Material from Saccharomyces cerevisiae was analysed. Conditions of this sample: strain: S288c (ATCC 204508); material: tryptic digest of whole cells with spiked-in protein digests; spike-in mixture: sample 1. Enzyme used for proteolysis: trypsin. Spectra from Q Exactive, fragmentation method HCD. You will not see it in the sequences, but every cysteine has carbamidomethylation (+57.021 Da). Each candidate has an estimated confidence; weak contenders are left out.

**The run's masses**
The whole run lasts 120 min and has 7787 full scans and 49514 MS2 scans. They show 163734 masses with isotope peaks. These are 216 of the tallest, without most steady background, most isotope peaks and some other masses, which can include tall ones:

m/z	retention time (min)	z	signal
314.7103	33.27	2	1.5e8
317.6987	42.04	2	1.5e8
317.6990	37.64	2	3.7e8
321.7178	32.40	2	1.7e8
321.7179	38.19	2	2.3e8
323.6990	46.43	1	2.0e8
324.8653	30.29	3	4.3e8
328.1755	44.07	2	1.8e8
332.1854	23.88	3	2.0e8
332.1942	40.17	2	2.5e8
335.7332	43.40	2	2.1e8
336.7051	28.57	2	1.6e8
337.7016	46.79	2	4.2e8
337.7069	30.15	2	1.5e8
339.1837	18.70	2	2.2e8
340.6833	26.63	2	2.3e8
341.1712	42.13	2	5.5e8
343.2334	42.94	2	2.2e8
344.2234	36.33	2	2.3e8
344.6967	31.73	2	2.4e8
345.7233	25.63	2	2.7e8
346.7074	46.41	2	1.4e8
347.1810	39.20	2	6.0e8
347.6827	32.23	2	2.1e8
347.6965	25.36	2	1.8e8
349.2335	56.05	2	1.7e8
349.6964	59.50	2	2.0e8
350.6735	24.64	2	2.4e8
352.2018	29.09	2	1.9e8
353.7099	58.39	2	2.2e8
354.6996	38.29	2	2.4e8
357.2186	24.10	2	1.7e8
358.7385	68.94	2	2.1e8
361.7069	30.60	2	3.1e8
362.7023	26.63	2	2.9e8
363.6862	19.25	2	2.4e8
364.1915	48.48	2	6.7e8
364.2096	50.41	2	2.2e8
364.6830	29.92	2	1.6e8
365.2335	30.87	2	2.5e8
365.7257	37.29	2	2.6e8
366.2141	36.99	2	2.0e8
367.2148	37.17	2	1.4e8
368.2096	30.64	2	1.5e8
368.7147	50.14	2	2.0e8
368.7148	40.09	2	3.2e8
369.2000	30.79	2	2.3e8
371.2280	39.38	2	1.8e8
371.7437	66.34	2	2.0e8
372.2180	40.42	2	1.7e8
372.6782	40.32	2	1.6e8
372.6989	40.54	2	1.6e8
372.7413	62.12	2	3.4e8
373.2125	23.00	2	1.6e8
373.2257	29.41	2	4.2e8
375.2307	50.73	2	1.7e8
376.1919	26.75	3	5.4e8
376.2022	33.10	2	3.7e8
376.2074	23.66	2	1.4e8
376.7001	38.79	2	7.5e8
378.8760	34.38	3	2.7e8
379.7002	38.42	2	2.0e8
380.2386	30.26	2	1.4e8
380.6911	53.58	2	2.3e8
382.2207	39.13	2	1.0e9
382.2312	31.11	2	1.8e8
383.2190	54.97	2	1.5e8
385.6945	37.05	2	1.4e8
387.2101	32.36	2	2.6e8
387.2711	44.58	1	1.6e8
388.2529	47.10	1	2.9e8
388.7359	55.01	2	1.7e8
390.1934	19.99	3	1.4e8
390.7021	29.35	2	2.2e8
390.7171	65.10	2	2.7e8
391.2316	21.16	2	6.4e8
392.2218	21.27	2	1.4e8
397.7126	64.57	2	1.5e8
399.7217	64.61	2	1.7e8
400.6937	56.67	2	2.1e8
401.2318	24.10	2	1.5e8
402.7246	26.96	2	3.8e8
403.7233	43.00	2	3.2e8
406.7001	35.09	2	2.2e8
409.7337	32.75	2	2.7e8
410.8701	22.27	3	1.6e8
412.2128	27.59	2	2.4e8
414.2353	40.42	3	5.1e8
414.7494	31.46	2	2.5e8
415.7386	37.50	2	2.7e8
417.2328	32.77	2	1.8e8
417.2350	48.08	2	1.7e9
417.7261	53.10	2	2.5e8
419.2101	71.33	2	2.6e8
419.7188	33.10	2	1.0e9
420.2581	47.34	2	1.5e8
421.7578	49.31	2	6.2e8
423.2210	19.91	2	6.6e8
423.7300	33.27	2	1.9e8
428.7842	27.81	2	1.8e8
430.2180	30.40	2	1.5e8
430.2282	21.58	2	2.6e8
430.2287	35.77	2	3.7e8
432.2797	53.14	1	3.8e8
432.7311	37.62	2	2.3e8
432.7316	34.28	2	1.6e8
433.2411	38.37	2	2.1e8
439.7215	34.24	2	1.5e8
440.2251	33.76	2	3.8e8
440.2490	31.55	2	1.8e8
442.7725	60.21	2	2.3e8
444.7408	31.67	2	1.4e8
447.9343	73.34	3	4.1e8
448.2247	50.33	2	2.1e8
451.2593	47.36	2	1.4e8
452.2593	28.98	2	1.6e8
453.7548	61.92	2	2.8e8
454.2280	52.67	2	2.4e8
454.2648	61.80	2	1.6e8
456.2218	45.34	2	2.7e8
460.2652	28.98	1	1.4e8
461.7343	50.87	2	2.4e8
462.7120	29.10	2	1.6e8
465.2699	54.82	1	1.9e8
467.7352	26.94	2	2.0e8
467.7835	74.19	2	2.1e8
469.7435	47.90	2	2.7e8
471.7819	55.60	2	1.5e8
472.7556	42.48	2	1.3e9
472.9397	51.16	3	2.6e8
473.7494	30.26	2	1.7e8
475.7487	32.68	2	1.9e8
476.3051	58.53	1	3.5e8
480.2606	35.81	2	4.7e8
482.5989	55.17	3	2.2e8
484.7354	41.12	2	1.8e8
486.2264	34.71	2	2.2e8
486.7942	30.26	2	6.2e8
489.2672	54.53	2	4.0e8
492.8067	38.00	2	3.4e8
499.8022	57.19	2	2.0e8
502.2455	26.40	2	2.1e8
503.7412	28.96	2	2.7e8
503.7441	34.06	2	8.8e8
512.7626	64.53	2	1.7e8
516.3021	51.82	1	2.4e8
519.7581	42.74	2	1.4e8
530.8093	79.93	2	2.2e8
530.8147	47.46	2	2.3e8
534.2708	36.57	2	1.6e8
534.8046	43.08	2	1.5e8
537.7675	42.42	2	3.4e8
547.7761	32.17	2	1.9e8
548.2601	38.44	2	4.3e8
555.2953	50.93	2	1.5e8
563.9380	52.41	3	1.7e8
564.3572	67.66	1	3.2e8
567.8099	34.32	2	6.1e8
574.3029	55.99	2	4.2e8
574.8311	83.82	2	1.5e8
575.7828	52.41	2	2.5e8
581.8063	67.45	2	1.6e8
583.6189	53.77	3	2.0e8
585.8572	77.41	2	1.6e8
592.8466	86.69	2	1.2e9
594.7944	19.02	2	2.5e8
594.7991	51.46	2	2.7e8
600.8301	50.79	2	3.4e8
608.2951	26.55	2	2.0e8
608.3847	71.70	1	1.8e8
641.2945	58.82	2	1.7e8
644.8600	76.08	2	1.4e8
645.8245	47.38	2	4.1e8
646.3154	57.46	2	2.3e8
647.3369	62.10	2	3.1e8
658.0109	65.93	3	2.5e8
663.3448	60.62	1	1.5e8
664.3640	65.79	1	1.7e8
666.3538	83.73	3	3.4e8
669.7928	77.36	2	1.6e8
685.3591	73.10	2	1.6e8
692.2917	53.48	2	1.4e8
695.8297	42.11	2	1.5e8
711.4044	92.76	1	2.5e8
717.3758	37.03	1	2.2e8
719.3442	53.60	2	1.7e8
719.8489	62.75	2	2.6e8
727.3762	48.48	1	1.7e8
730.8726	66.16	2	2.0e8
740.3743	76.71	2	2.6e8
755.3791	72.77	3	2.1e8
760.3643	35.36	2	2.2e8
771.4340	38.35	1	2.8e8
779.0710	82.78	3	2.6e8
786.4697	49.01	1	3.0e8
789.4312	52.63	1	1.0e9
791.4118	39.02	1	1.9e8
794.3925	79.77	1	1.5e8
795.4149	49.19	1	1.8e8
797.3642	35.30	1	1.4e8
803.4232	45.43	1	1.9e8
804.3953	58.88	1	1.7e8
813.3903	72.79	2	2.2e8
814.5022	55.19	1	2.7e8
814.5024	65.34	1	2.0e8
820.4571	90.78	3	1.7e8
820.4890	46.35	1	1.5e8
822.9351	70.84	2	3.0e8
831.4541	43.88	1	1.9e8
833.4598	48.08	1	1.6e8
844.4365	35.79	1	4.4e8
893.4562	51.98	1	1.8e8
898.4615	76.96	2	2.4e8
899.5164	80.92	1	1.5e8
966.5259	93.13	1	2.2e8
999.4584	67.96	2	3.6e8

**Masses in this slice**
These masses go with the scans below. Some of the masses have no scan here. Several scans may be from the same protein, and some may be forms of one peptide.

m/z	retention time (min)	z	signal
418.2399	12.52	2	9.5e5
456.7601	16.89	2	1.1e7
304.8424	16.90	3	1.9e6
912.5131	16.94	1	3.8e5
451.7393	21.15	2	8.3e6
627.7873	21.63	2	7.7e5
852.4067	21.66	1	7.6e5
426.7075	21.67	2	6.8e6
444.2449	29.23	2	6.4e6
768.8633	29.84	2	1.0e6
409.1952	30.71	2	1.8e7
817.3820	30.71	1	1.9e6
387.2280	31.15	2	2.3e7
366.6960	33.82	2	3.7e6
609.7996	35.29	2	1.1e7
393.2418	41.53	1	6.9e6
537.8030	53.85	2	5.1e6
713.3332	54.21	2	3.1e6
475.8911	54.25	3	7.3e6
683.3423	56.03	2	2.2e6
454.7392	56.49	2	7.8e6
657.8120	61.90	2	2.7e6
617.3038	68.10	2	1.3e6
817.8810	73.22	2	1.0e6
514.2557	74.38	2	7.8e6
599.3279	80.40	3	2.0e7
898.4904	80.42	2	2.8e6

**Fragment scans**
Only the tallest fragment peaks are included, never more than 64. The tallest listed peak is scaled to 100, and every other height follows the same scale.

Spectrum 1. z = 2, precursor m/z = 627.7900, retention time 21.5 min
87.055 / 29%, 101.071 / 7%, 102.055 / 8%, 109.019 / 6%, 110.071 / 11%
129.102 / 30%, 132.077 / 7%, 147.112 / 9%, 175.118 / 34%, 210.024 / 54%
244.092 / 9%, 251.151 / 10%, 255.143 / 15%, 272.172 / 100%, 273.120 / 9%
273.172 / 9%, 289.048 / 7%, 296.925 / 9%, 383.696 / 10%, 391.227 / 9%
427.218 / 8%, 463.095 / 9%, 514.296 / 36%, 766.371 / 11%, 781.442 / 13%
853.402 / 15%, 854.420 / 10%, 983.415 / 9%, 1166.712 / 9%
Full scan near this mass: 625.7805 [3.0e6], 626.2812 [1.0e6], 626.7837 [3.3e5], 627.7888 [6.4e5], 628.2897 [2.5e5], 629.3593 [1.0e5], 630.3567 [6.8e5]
Rank 1: ASNESHDLEPR
Estimated confidence: 99%
Source protein: RNA polymerase II transcriptional coactivator SUB1 (SUB1, P54000)
Labelled peaks:
175.118: y1
272.172: y2
514.296: y4
766.371: y6
383.696: y6++
853.402: y7
427.218: y7++
273.120: b3
983.415: b9
255.143: y2-NH3
244.092: int(NE)
87.055: Imm-N
102.055: Imm-E
110.071: Imm-H

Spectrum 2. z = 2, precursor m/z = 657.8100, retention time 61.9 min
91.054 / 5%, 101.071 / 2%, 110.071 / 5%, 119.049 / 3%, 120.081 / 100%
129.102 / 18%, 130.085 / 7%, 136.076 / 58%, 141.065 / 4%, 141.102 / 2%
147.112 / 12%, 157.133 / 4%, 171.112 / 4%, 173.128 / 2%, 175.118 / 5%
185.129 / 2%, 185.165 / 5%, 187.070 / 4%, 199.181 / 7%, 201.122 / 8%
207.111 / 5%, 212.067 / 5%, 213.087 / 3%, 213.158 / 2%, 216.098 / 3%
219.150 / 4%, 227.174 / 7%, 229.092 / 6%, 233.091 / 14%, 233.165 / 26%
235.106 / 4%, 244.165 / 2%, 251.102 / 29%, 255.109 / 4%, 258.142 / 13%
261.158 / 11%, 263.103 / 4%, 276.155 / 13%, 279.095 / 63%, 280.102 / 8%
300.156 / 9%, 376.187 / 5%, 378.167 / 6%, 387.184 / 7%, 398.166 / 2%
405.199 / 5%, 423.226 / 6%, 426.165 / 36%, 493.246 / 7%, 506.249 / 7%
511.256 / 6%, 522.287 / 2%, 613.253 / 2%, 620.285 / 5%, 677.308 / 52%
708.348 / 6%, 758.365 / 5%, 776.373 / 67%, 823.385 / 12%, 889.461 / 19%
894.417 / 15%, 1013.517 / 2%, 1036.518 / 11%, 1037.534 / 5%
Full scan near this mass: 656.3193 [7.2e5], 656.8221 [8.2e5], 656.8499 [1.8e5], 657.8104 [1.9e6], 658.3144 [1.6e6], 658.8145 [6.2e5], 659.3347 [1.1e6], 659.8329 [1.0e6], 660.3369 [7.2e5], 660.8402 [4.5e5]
Rank 1: YDFIVGNTEEK
Estimated confidence: 99%
Source protein: Outer spore wall assembly protein SHE10 (SHE10, P53075)
Labelled peaks:
147.112: y1
276.155: y2
405.199: y3
506.249: y4
620.285: y5
677.308: y6
776.373: y7
889.461: y8
1036.518: y9
279.095: b2
426.165: b3
129.102: y1-H2O
130.085: y1-NH3
258.142: y2-H2O
387.184: y3-H2O
758.365: y7-H2O
251.102: a2
398.166: a3
185.165: int(IV-CO)
213.158: int(IV)
216.098: int(NT)
233.165: int(FI-CO)
235.106: int(DF-CO)
261.158: int(FI)
263.103: int(DF)
376.187: int(DFI)
120.081: Imm-F
136.076: Imm-Y

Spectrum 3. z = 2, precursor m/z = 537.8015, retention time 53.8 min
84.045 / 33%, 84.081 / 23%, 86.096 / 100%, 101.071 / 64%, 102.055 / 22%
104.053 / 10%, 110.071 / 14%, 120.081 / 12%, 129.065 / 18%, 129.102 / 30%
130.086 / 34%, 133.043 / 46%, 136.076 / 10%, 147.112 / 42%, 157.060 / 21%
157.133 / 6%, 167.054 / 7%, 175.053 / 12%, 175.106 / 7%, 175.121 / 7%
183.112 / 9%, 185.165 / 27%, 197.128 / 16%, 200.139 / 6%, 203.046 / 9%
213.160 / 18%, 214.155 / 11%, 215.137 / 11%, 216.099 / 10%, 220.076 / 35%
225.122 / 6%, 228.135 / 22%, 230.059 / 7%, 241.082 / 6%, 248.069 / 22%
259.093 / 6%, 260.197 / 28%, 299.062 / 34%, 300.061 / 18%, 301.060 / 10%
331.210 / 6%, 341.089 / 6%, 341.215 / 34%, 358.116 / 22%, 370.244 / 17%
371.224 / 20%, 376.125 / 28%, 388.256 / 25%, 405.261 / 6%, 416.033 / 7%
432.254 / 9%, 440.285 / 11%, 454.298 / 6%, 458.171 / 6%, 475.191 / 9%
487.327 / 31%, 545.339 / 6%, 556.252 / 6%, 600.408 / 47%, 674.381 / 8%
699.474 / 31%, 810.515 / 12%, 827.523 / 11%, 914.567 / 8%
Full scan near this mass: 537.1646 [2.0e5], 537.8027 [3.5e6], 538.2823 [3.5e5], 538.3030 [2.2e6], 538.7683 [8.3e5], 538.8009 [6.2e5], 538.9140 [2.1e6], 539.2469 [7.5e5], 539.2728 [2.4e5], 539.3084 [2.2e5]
Rank 1: CSQVLVQIK
Estimated confidence: 99%
Source protein: Adenylyl cyclase-associated protein (SRV2, P17555)
Labelled peaks:
147.112: y1
260.197: y2
388.256: y3
487.327: y4
600.408: y5
699.474: y6
827.523: y7
914.567: y8
248.069: b2
376.125: b3
475.191: b4
129.102: y1-H2O
130.086: y1-NH3
370.244: y3-H2O
371.224: y3-NH3
810.515: y7-NH3
230.059: b2-H2O
358.116: b3-H2O
458.171: b4-NH3
133.043: a1
220.076: a2
185.165: int(VL-CO)
200.139: int(QV-CO)
213.160: int(VL)
216.099: int(SQ)
228.135: int(QV)
341.215: int(QVL)
440.285: int(QVLV)
454.298: int(LVQI)
84.045: Imm-Q-NH3
84.081: Imm-K-NH3
86.096: Imm-L/I
101.071: Imm-Q

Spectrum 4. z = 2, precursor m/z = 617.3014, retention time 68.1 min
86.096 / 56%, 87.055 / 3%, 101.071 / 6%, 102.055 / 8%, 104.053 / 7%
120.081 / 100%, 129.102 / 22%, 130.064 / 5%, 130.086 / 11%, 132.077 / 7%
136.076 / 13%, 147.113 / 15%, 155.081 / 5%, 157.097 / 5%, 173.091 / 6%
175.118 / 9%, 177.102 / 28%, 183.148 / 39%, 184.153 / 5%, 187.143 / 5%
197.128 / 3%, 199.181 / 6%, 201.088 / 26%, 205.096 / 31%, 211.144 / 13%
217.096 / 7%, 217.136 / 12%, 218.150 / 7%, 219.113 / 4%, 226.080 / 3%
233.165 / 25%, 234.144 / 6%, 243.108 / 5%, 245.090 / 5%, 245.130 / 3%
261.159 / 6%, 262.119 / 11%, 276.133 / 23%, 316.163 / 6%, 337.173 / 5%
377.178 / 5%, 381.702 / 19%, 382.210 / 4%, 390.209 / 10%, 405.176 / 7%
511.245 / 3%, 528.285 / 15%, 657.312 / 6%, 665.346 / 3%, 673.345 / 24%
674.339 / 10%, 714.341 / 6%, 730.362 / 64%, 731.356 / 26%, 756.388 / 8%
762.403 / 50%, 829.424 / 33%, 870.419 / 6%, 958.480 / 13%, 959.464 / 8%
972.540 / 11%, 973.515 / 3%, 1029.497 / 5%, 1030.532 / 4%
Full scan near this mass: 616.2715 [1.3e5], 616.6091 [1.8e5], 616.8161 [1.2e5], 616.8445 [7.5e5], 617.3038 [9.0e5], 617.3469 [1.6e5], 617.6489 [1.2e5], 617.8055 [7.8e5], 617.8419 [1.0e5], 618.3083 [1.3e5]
Rank 1: GFAEVGPWGSAR
Estimated confidence: 99%
Source protein: Fatty acid synthase subunit alpha (FAS2, P19097)
Labelled peaks:
175.118: y1
390.209: y4
673.345: y6
337.173: y6++
730.362: y7
829.424: y8
958.480: y9
1029.497: y10
205.096: b2
276.133: b3
405.176: b4
316.163: y3-NH3
177.102: a2
377.178: a4
102.055: Imm-E
120.081: Imm-F

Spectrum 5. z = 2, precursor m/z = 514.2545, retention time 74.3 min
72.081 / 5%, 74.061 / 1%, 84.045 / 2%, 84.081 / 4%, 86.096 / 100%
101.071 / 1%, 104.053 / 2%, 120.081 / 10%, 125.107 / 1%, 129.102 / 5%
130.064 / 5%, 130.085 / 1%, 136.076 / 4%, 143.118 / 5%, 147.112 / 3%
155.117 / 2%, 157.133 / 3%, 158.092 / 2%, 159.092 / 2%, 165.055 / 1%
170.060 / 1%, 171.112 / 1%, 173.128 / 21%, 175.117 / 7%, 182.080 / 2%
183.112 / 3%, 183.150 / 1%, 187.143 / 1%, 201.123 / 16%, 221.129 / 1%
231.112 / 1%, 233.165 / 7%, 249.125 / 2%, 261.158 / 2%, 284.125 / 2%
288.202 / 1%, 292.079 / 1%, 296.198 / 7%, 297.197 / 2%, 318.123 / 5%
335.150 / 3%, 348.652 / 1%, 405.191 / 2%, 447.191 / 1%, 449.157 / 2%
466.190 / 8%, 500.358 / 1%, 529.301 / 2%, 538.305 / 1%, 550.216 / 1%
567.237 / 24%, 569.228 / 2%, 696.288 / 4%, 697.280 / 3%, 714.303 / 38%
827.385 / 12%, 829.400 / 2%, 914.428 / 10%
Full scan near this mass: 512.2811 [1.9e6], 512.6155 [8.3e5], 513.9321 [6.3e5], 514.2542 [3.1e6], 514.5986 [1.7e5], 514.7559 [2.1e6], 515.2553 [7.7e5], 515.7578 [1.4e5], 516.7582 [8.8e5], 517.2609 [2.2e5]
Rank 1: LSIFTMCR
Estimated confidence: 99%
Source protein: Cell membrane protein YLR413W (YLR413W, Q06689)
Labelled peaks:
175.117: y1
335.150: y2
466.190: y3
567.237: y4
284.125: y4++
714.303: y5
827.385: y6
914.428: y7
201.123: b2
158.092: y1-NH3
318.123: y2-NH3
449.157: y3-NH3
550.216: y4-NH3
696.288: y5-H2O
697.280: y5-NH3
348.652: y5-H2O++
405.191: y6-H2O++
183.112: b2-H2O
296.198: b3-H2O
173.128: a2
221.129: int(FT-CO)
231.112: int(FT-H2O)
233.165: int(IF-CO)
249.125: int(FT)
261.158: int(IF)
292.079: int(MC)
74.061: Imm-T
86.096: Imm-L/I
104.053: Imm-M
120.081: Imm-F

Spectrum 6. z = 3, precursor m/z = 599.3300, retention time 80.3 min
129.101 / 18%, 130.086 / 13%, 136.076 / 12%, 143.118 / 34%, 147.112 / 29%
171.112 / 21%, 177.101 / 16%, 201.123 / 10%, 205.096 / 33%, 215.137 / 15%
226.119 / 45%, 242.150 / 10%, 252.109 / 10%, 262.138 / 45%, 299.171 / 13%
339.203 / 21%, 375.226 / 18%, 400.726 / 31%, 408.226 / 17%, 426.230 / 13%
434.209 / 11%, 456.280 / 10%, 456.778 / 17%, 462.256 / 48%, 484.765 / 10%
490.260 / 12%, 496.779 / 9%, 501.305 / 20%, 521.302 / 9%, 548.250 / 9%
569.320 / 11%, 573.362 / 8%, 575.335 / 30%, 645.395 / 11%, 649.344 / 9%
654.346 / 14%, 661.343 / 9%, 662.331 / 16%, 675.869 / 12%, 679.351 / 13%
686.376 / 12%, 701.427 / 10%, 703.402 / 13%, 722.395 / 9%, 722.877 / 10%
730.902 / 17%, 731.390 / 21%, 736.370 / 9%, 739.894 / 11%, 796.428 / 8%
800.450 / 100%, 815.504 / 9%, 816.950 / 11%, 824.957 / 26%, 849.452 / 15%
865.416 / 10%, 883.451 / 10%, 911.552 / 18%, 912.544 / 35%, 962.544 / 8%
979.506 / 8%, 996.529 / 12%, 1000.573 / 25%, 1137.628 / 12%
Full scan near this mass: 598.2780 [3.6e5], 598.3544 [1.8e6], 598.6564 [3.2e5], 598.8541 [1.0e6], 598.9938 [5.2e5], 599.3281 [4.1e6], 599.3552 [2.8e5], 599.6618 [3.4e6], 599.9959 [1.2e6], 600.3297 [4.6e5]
Rank 1: FGIQVNHSLPQISIDK
Estimated confidence: 90%
Source protein: Adenylyl cyclase-associated protein (SRV2, P17555)
Labelled peaks:
147.112: y1
262.138: y2
375.226: y3
462.256: y4
575.335: y5
703.402: y6
800.450: y7
400.726: y7++
1000.573: y9
1137.628: y10
569.320: y10++
675.869: y12++
739.894: y13++
796.428: y14++
824.957: y15++
205.096: b2
883.451: b8
996.529: b9
129.101: y1-H2O
130.086: y1-NH3
686.376: y6-NH3
730.902: y13-H2O++
731.390: y13-NH3++
865.416: b8-H2O
979.506: b9-NH3
490.260: b9-NH3++
177.101: a2
143.118: int(GI-CO)
171.112: int(GI)
201.123: int(SL)
226.119: int(PQ)
242.150: int(IQ)
252.109: int(NH)
299.171: int(GIQ)
339.203: int(LPQ)
654.346: int(PQISID)

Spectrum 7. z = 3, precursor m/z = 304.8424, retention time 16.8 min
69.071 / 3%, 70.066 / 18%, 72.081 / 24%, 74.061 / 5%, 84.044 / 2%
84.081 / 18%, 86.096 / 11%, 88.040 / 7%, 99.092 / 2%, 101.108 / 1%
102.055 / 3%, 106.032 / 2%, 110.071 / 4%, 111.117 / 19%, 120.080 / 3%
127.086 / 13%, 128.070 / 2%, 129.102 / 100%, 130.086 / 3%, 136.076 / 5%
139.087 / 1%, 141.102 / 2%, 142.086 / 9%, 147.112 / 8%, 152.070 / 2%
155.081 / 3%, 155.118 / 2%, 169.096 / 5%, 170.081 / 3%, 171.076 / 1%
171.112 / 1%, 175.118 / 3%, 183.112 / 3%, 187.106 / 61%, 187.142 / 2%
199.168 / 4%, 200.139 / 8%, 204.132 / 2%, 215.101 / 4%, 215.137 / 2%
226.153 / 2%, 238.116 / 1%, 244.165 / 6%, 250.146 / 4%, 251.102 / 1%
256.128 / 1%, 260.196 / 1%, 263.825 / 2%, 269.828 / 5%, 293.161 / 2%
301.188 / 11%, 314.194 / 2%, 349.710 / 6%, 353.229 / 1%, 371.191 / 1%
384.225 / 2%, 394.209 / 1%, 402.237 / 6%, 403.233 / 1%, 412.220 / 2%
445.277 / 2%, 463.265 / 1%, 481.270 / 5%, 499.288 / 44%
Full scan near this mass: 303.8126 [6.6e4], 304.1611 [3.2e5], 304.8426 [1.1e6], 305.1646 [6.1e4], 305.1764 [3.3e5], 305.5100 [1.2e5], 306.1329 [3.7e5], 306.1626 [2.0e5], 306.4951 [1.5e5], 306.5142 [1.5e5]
Rank 1: DVAKPTGPK
Estimated confidence: 99%
Source protein: Fatty acid synthase subunit alpha (FAS2, P19097)
Labelled peaks:
147.112: y1
74.061: y1++
244.165: y2
301.188: y3
402.237: y4
499.288: y5
250.146: y5++
314.194: y6++
349.710: y7++
215.101: b2
129.102: y1-H2O
130.086: y1-NH3
226.153: y2-H2O
384.225: y4-H2O
481.270: y5-H2O
88.040: a1
187.106: a2
127.086: int(GP-CO)
155.081: int(GP)
171.112: int(VA)
200.139: int(AK)
238.116: int(PTG-H2O)
256.128: int(PTG)
70.066: Imm-P
72.081: Imm-V
84.081: Imm-K-NH3
101.108: Imm-K

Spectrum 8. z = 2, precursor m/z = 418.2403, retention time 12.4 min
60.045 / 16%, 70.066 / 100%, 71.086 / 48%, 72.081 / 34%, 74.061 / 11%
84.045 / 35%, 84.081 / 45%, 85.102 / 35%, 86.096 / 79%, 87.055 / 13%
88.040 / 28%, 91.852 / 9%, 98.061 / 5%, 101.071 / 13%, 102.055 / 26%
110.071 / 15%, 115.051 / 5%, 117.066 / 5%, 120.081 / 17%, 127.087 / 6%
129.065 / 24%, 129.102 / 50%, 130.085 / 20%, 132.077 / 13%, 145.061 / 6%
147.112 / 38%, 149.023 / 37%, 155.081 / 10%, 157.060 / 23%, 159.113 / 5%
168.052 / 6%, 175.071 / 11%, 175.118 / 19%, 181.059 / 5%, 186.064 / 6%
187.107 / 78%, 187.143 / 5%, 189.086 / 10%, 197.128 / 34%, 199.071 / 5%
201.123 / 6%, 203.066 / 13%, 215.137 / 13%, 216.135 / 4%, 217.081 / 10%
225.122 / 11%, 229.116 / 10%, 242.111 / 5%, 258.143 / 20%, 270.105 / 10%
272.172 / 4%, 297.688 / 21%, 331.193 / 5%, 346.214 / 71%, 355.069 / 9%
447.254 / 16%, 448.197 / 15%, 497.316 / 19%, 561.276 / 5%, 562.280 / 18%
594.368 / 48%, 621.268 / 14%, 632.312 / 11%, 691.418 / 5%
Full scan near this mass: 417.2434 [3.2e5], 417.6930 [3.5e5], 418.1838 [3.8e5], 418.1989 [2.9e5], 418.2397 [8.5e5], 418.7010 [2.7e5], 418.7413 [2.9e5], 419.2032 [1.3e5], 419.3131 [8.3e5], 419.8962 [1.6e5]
Rank 1: SGPPPRPK
Estimated confidence: 90%
Source protein: Adenylyl cyclase-associated protein (SRV2, P17555)
Labelled peaks:
147.112: y1
497.316: y4
594.368: y5
297.688: y5++
691.418: y6
346.214: y6++
145.061: b2
242.111: b3
129.102: y1-H2O
130.085: y1-NH3
60.045: a1
117.066: a2
70.066: Imm-P
84.081: Imm-K-NH3

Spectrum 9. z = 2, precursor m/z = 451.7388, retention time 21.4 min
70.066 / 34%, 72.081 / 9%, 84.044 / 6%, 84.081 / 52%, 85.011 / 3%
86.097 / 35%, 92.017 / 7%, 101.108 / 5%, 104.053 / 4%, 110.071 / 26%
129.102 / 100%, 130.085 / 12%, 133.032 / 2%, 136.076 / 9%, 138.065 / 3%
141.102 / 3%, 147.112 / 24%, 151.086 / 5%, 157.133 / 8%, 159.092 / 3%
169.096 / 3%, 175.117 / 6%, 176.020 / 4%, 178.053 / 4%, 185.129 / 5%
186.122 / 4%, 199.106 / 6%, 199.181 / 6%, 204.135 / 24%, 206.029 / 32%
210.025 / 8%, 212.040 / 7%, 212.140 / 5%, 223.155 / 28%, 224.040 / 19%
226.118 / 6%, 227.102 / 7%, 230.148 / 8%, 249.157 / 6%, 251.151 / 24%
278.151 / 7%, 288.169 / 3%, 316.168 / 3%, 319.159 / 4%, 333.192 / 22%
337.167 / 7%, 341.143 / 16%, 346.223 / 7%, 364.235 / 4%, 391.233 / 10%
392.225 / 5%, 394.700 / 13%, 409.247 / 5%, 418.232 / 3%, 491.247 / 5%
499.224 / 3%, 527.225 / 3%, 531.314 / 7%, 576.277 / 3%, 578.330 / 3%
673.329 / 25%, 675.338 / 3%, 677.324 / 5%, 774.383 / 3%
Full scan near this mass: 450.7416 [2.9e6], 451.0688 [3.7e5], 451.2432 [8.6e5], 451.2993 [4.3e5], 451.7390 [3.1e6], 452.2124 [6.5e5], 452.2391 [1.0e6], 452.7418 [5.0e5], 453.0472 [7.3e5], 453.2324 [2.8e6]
Rank 1: KTPAGDWK
Estimated confidence: 99%
Source protein: Fatty acid synthase subunit alpha (FAS2, P19097)
Labelled peaks:
147.112: y1
333.192: y2
576.277: y5
673.329: y6
337.167: y6++
774.383: y7
230.148: b2
129.102: y1-H2O
130.085: y1-NH3
316.168: y2-NH3
212.140: b2-H2O
101.108: a1
226.118: int(PAG)
341.143: int(PAGD)
527.225: int(PAGDW)
70.066: Imm-P
84.081: Imm-K-NH3
159.092: Imm-W

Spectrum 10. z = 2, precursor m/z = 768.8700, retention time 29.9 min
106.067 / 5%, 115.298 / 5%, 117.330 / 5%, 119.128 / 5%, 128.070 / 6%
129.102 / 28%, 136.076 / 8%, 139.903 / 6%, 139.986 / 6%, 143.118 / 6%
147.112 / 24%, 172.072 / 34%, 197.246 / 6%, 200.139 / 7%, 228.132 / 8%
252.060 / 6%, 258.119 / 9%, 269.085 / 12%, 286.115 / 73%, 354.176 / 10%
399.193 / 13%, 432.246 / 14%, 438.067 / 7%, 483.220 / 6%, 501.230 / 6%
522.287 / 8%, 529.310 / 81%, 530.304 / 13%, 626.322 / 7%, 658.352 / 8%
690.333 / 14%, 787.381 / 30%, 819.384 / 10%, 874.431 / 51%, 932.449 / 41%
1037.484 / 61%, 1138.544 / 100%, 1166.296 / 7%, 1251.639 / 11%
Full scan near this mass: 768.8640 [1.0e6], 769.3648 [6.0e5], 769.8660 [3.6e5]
Rank 1: NGNITYSEEPREK
Estimated confidence: 99%
Source protein: Fatty acid synthase subunit alpha (FAS2, P19097)
Labelled peaks:
147.112: y1
529.310: y4
658.352: y5
787.381: y6
874.431: y7
1037.484: y8
1138.544: y9
1251.639: y10
626.322: y10++
172.072: b2
286.115: b3
399.193: b4
129.102: y1-H2O
269.085: b3-NH3
483.220: b5-NH3
258.119: a3
136.076: Imm-Y

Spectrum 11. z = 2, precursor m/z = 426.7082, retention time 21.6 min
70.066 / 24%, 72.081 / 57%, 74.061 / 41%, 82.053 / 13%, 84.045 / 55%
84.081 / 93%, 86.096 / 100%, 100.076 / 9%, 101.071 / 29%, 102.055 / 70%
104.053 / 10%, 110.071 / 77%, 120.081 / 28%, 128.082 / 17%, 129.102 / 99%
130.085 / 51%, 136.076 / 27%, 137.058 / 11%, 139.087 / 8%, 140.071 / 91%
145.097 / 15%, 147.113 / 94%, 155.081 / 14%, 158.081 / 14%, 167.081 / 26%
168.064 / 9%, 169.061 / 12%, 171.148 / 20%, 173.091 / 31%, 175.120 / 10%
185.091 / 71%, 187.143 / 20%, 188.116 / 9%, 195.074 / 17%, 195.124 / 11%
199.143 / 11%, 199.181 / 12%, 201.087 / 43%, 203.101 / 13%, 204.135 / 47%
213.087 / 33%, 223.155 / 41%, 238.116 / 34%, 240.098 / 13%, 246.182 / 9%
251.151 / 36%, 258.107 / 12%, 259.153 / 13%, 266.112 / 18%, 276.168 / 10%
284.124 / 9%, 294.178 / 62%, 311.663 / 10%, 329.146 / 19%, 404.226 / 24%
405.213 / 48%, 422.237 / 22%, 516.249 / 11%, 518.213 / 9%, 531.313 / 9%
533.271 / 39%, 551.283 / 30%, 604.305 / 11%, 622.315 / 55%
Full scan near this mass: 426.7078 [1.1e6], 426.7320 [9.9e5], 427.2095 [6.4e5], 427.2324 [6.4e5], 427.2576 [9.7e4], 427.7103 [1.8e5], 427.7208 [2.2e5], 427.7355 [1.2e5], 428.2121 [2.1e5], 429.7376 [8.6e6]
Rank 1: ETAEQFK
Estimated confidence: 99%
Source protein: Fatty acid synthase subunit alpha (FAS2, P19097)
Labelled peaks:
147.113: y1
294.178: y2
422.237: y3
551.283: y4
622.315: y5
311.663: y5++
129.102: y1-H2O
130.085: y1-NH3
276.168: y2-H2O
404.226: y3-H2O
405.213: y3-NH3
533.271: y4-H2O
604.305: y5-H2O
213.087: b2-H2O
284.124: b3-H2O
102.055: a1
203.101: a2
329.146: int(AEQ)
74.061: Imm-T
84.045: Imm-E-H2O
84.081: Imm-K-NH3
101.071: Imm-Q
120.081: Imm-F

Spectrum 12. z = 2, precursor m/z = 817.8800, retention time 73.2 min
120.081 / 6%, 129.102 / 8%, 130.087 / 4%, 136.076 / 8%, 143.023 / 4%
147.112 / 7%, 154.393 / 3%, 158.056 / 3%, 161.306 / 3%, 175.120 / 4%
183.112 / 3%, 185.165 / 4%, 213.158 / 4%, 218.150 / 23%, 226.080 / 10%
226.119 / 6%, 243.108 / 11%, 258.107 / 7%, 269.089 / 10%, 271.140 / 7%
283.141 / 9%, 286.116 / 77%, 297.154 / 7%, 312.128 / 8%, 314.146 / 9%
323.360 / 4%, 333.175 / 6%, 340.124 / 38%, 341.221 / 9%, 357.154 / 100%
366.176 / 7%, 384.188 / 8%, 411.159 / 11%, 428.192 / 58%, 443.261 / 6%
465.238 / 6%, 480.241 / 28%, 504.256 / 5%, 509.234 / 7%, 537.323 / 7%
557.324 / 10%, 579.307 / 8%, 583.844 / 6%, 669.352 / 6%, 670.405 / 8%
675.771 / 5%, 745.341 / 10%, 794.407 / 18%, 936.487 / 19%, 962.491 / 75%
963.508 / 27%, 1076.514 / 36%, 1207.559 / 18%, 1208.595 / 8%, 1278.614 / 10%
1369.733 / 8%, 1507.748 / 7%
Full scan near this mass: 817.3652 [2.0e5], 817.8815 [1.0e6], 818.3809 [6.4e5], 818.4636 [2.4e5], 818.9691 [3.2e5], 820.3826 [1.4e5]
Rank 1: not identified

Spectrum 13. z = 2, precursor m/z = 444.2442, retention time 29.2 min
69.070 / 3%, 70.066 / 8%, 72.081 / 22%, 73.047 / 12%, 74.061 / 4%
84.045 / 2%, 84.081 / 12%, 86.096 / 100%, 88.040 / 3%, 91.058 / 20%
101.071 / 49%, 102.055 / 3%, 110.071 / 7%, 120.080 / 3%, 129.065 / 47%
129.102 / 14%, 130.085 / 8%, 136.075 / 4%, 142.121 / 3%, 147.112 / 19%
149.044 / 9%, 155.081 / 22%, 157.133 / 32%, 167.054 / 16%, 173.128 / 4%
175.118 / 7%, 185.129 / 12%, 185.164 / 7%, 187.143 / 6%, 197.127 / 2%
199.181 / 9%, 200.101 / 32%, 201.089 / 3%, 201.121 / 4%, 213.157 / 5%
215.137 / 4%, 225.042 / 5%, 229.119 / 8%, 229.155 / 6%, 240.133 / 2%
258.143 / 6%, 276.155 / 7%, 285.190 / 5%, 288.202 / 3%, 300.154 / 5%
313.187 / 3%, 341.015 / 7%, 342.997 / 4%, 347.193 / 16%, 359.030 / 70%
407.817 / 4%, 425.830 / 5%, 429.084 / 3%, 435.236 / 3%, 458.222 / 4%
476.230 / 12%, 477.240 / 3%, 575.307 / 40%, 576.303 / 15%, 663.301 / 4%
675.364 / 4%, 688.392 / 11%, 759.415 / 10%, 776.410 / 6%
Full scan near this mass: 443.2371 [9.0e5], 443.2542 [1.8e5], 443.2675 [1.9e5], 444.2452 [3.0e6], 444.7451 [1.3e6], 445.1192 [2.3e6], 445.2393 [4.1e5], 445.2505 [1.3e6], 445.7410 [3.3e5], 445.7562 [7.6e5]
Rank 1: GAAIVEAEK
Estimated confidence: 99%
Source protein: Cell membrane protein YLR413W (YLR413W, Q06689)
Labelled peaks:
147.112: y1
276.155: y2
347.193: y3
476.230: y4
575.307: y5
688.392: y6
759.415: y7
129.065: b2
200.101: b3
313.187: b4
129.102: y1-H2O
130.085: y1-NH3
258.143: y2-H2O
458.222: y4-H2O
101.071: a2
285.190: a4
435.236: prec-H2O++
157.133: int(AI-CO)
185.129: int(AI)
185.164: int(IV-CO)
213.157: int(IV)
229.119: int(VE)
300.154: int(VEA)
72.081: Imm-V
84.045: Imm-E-H2O
84.081: Imm-K-NH3
86.096: Imm-L/I
102.055: Imm-E

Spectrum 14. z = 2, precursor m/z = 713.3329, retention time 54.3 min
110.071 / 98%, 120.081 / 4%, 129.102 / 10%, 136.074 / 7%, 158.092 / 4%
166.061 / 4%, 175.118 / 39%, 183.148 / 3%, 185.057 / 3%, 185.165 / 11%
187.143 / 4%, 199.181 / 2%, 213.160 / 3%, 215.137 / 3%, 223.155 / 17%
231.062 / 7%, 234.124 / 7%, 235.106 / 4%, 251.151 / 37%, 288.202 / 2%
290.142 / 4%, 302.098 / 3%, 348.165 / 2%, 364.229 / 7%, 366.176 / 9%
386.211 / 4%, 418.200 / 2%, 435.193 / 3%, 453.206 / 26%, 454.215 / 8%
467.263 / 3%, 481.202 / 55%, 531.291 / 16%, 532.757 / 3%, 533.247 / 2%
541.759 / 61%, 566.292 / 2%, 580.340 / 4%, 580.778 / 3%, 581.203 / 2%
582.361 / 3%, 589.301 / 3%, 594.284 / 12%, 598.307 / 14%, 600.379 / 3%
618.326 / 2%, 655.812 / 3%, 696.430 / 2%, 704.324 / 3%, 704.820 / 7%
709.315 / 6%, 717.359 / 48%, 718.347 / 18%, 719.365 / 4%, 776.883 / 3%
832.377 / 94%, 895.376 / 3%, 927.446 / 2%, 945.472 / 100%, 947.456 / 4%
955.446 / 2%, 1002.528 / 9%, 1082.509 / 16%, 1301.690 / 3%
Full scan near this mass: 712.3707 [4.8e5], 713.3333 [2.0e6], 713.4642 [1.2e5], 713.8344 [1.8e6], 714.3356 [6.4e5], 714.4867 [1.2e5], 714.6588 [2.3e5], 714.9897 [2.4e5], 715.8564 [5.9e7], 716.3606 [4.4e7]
Rank 1: DDLHLDGELQDR
Estimated confidence: 99%
Source protein: Cell membrane protein YLR413W (YLR413W, Q06689)
Labelled peaks:
175.118: y1
290.142: y2
418.200: y3
531.291: y4
717.359: y6
832.377: y7
945.472: y8
1082.509: y9
541.759: y9++
598.307: y10++
655.812: y11++
231.062: b2
481.202: b4
594.284: b5
709.315: b6
895.376: b8
158.092: y1-NH3
927.446: y8-H2O
532.757: y9-H2O++
533.247: y9-NH3++
589.301: y10-H2O++
453.206: a4
566.292: a5
704.324: prec-H2O++
704.820: prec-NH3++
223.155: int(LH-CO)
251.151: int(LH)
302.098: int(DGE)
366.176: int(DLH)
110.071: Imm-H

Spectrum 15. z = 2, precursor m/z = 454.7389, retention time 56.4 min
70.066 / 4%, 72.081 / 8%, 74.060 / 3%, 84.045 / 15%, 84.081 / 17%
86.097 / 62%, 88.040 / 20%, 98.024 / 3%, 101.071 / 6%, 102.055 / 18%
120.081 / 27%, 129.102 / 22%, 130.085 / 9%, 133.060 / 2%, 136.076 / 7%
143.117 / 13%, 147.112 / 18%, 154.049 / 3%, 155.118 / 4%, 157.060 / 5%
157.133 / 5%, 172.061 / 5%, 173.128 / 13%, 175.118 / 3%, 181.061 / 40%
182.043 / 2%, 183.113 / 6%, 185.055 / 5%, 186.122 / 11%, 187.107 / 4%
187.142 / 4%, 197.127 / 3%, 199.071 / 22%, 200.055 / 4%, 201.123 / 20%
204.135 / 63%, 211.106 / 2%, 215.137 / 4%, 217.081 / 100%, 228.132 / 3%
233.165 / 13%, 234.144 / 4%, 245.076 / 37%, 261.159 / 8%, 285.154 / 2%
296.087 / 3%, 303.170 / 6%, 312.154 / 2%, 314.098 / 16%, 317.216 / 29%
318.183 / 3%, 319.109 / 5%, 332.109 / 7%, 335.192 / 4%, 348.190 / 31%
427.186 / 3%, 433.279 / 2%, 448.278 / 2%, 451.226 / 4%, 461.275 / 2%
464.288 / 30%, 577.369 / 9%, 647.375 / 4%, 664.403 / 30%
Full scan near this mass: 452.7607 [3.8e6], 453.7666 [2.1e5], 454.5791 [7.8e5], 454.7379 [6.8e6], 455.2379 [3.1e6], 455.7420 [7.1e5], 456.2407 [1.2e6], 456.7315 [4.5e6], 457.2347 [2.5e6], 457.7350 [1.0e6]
Rank 1: DESIFIGK
Estimated confidence: 99%
Source protein: Adenylyl cyclase-associated protein (SRV2, P17555)
Labelled peaks:
147.112: y1
204.135: y2
317.216: y3
464.288: y4
577.369: y5
664.403: y6
245.076: b2
332.109: b3
129.102: y1-H2O
130.085: y1-NH3
186.122: y2-H2O
187.107: y2-NH3
647.375: y6-NH3
314.098: b3-H2O
427.186: b4-H2O
88.040: a1
217.081: a2
173.128: int(SI-CO)
183.113: int(SI-H2O)
201.123: int(SI)
233.165: int(IF-CO)
261.159: int(IF)
318.183: int(FIG)
348.190: int(SIF)
461.275: int(SIFI)
84.045: Imm-E-H2O
84.081: Imm-K-NH3
86.097: Imm-L/I
102.055: Imm-E
120.081: Imm-F

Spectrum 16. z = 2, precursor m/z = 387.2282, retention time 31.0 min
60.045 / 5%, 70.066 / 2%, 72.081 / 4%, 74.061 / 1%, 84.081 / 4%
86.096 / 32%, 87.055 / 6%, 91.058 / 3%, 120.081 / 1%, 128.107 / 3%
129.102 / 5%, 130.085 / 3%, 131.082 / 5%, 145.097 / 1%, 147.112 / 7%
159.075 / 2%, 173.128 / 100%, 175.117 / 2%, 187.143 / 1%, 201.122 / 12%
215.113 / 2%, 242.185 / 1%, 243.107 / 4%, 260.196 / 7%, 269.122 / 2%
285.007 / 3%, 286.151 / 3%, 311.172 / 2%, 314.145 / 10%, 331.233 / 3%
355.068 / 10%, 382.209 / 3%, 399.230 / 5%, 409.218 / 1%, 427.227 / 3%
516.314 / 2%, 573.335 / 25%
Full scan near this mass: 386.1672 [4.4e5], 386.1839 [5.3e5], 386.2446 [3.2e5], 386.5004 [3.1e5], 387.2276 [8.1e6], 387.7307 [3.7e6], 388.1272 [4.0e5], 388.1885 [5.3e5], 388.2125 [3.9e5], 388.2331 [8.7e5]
Rank 1: SLGGGAALK
Estimated confidence: 99%
Source protein: Fatty acid synthase subunit alpha (FAS2, P19097)
Labelled peaks:
147.112: y1
260.196: y2
331.233: y3
516.314: y6
573.335: y7
201.122: b2
129.102: y1-H2O
130.085: y1-NH3
242.185: y2-H2O
60.045: a1
173.128: a2
243.107: int(GGGA)
84.081: Imm-K-NH3
86.096: Imm-L/I

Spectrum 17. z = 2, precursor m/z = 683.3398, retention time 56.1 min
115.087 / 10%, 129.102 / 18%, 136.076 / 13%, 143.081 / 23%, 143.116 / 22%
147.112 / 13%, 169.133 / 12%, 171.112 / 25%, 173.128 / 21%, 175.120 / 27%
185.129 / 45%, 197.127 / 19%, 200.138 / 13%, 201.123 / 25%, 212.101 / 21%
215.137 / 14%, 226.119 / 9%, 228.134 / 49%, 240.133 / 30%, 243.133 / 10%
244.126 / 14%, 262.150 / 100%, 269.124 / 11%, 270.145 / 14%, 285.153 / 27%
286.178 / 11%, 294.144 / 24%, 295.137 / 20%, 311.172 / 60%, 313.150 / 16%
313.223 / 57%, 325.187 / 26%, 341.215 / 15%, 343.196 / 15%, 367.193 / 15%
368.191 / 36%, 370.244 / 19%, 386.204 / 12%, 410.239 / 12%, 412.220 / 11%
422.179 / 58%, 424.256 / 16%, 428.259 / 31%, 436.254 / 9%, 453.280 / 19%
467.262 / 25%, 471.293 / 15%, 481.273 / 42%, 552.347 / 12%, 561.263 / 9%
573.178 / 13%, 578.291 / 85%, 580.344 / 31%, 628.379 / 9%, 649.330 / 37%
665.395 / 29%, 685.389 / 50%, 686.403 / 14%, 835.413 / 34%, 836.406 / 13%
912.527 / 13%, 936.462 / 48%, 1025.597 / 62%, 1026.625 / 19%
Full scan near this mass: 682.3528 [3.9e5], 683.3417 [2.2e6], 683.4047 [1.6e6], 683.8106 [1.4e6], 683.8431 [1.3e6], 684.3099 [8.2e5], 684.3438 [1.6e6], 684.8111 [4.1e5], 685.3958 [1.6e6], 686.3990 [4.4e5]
Rank 1: AATSVTWAPNGYK
Estimated confidence: 99%
Source protein: Actin-related protein 2/3 complex subunit 1 (ARC40, P38328)
Labelled peaks:
147.112: y1
367.193: y3
578.291: y5
649.330: y6
835.413: y7
936.462: y8
143.081: b2
244.126: b3
129.102: y1-H2O
561.263: y5-NH3
226.119: b3-H2O
313.150: b4-H2O
412.220: b5-H2O
115.087: a2
269.124: int(PNG)
136.076: Imm-Y

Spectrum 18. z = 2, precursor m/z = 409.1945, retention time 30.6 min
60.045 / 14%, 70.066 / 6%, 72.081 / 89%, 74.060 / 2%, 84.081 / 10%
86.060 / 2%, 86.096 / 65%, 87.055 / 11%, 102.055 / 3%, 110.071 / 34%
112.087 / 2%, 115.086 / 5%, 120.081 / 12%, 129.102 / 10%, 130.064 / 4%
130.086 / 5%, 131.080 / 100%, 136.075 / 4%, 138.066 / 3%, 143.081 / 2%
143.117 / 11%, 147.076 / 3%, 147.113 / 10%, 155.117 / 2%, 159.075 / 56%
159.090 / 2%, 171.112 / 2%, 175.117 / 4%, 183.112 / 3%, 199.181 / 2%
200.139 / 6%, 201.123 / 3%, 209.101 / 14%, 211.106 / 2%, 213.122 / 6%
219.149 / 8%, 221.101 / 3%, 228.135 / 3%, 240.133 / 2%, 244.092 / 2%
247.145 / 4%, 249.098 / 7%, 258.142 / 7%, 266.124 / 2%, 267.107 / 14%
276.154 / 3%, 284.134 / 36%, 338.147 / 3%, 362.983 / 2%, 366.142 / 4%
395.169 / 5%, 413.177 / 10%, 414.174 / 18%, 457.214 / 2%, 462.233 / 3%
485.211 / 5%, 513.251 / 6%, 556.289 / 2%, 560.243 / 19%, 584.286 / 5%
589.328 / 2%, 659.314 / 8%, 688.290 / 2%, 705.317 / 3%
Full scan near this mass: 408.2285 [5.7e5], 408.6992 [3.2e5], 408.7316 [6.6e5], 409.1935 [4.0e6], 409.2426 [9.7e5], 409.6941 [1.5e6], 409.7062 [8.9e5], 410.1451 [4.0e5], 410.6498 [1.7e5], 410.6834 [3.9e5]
Rank 1: SAVFEHAG
Estimated confidence: 99%
Source protein: Adenylyl cyclase-associated protein (SRV2, P17555)
Labelled peaks:
147.076: y2
284.134: y3
413.177: y4
560.243: y5
659.314: y6
159.075: b2
258.142: b3
266.124: y3-H2O
395.169: y4-H2O
240.133: b3-H2O
60.045: a1
131.080: a2
143.117: int(AV-CO)
171.112: int(AV)
209.101: int(HA)
249.098: int(EH-H2O)
267.107: int(EH)
414.174: int(FEH)
485.211: int(FEHA)
72.081: Imm-V
102.055: Imm-E
110.071: Imm-H
120.081: Imm-F

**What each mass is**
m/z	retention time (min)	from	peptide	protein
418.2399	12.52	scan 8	SGPPPRPK	SRV2
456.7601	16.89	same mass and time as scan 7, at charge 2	DVAKPTGPK	FAS2
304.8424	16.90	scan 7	DVAKPTGPK	FAS2
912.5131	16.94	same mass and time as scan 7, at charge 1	DVAKPTGPK	FAS2
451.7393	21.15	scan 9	KTPAGDWK	FAS2
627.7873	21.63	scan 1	ASNESHDLEPR	SUB1
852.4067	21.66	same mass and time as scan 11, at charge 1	ETAEQFK	FAS2
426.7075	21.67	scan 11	ETAEQFK	FAS2
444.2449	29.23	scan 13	GAAIVEAEK	YLR413W
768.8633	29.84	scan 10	NGNITYSEEPREK	FAS2
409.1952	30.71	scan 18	SAVFEHAG	SRV2
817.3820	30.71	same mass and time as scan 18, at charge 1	SAVFEHAG	SRV2
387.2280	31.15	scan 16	SLGGGAALK	FAS2
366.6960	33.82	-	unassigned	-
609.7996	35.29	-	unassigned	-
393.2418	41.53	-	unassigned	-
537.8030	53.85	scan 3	CSQVLVQIK	SRV2
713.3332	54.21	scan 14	DDLHLDGELQDR	YLR413W
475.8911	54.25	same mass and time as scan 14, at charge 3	DDLHLDGELQDR	YLR413W
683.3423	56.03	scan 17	AATSVTWAPNGYK	ARC40
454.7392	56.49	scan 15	DESIFIGK	SRV2
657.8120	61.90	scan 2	YDFIVGNTEEK	SHE10
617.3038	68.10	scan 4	GFAEVGPWGSAR	FAS2
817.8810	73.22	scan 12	unassigned	-
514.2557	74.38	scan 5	LSIFTMCR	YLR413W
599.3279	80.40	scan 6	FGIQVNHSLPQISIDK	SRV2
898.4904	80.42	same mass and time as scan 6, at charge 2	FGIQVNHSLPQISIDK	SRV2

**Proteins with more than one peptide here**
- Scans 3, 6, 8, 15 and 18: 5 peptides of Adenylyl cyclase-associated protein (SRV2, P17555). These scans cover residues 352-359, 398-414, 447-462 and 519-526 of its 526 residues.
- Scans 4, 7, 9, 10, 11 and 16: 6 peptides of Fatty acid synthase subunit alpha (FAS2, P19097). These scans cover residues 492-500, 506-518, 643-650, 1023-1034, 1139-1145 and 1827-1835 of its 1887 residues.
- Scans 5, 13 and 14: 3 peptides of Cell membrane protein YLR413W (YLR413W, Q06689). These scans cover residues 457-464, 510-521 and 639-647 of its 675 residues.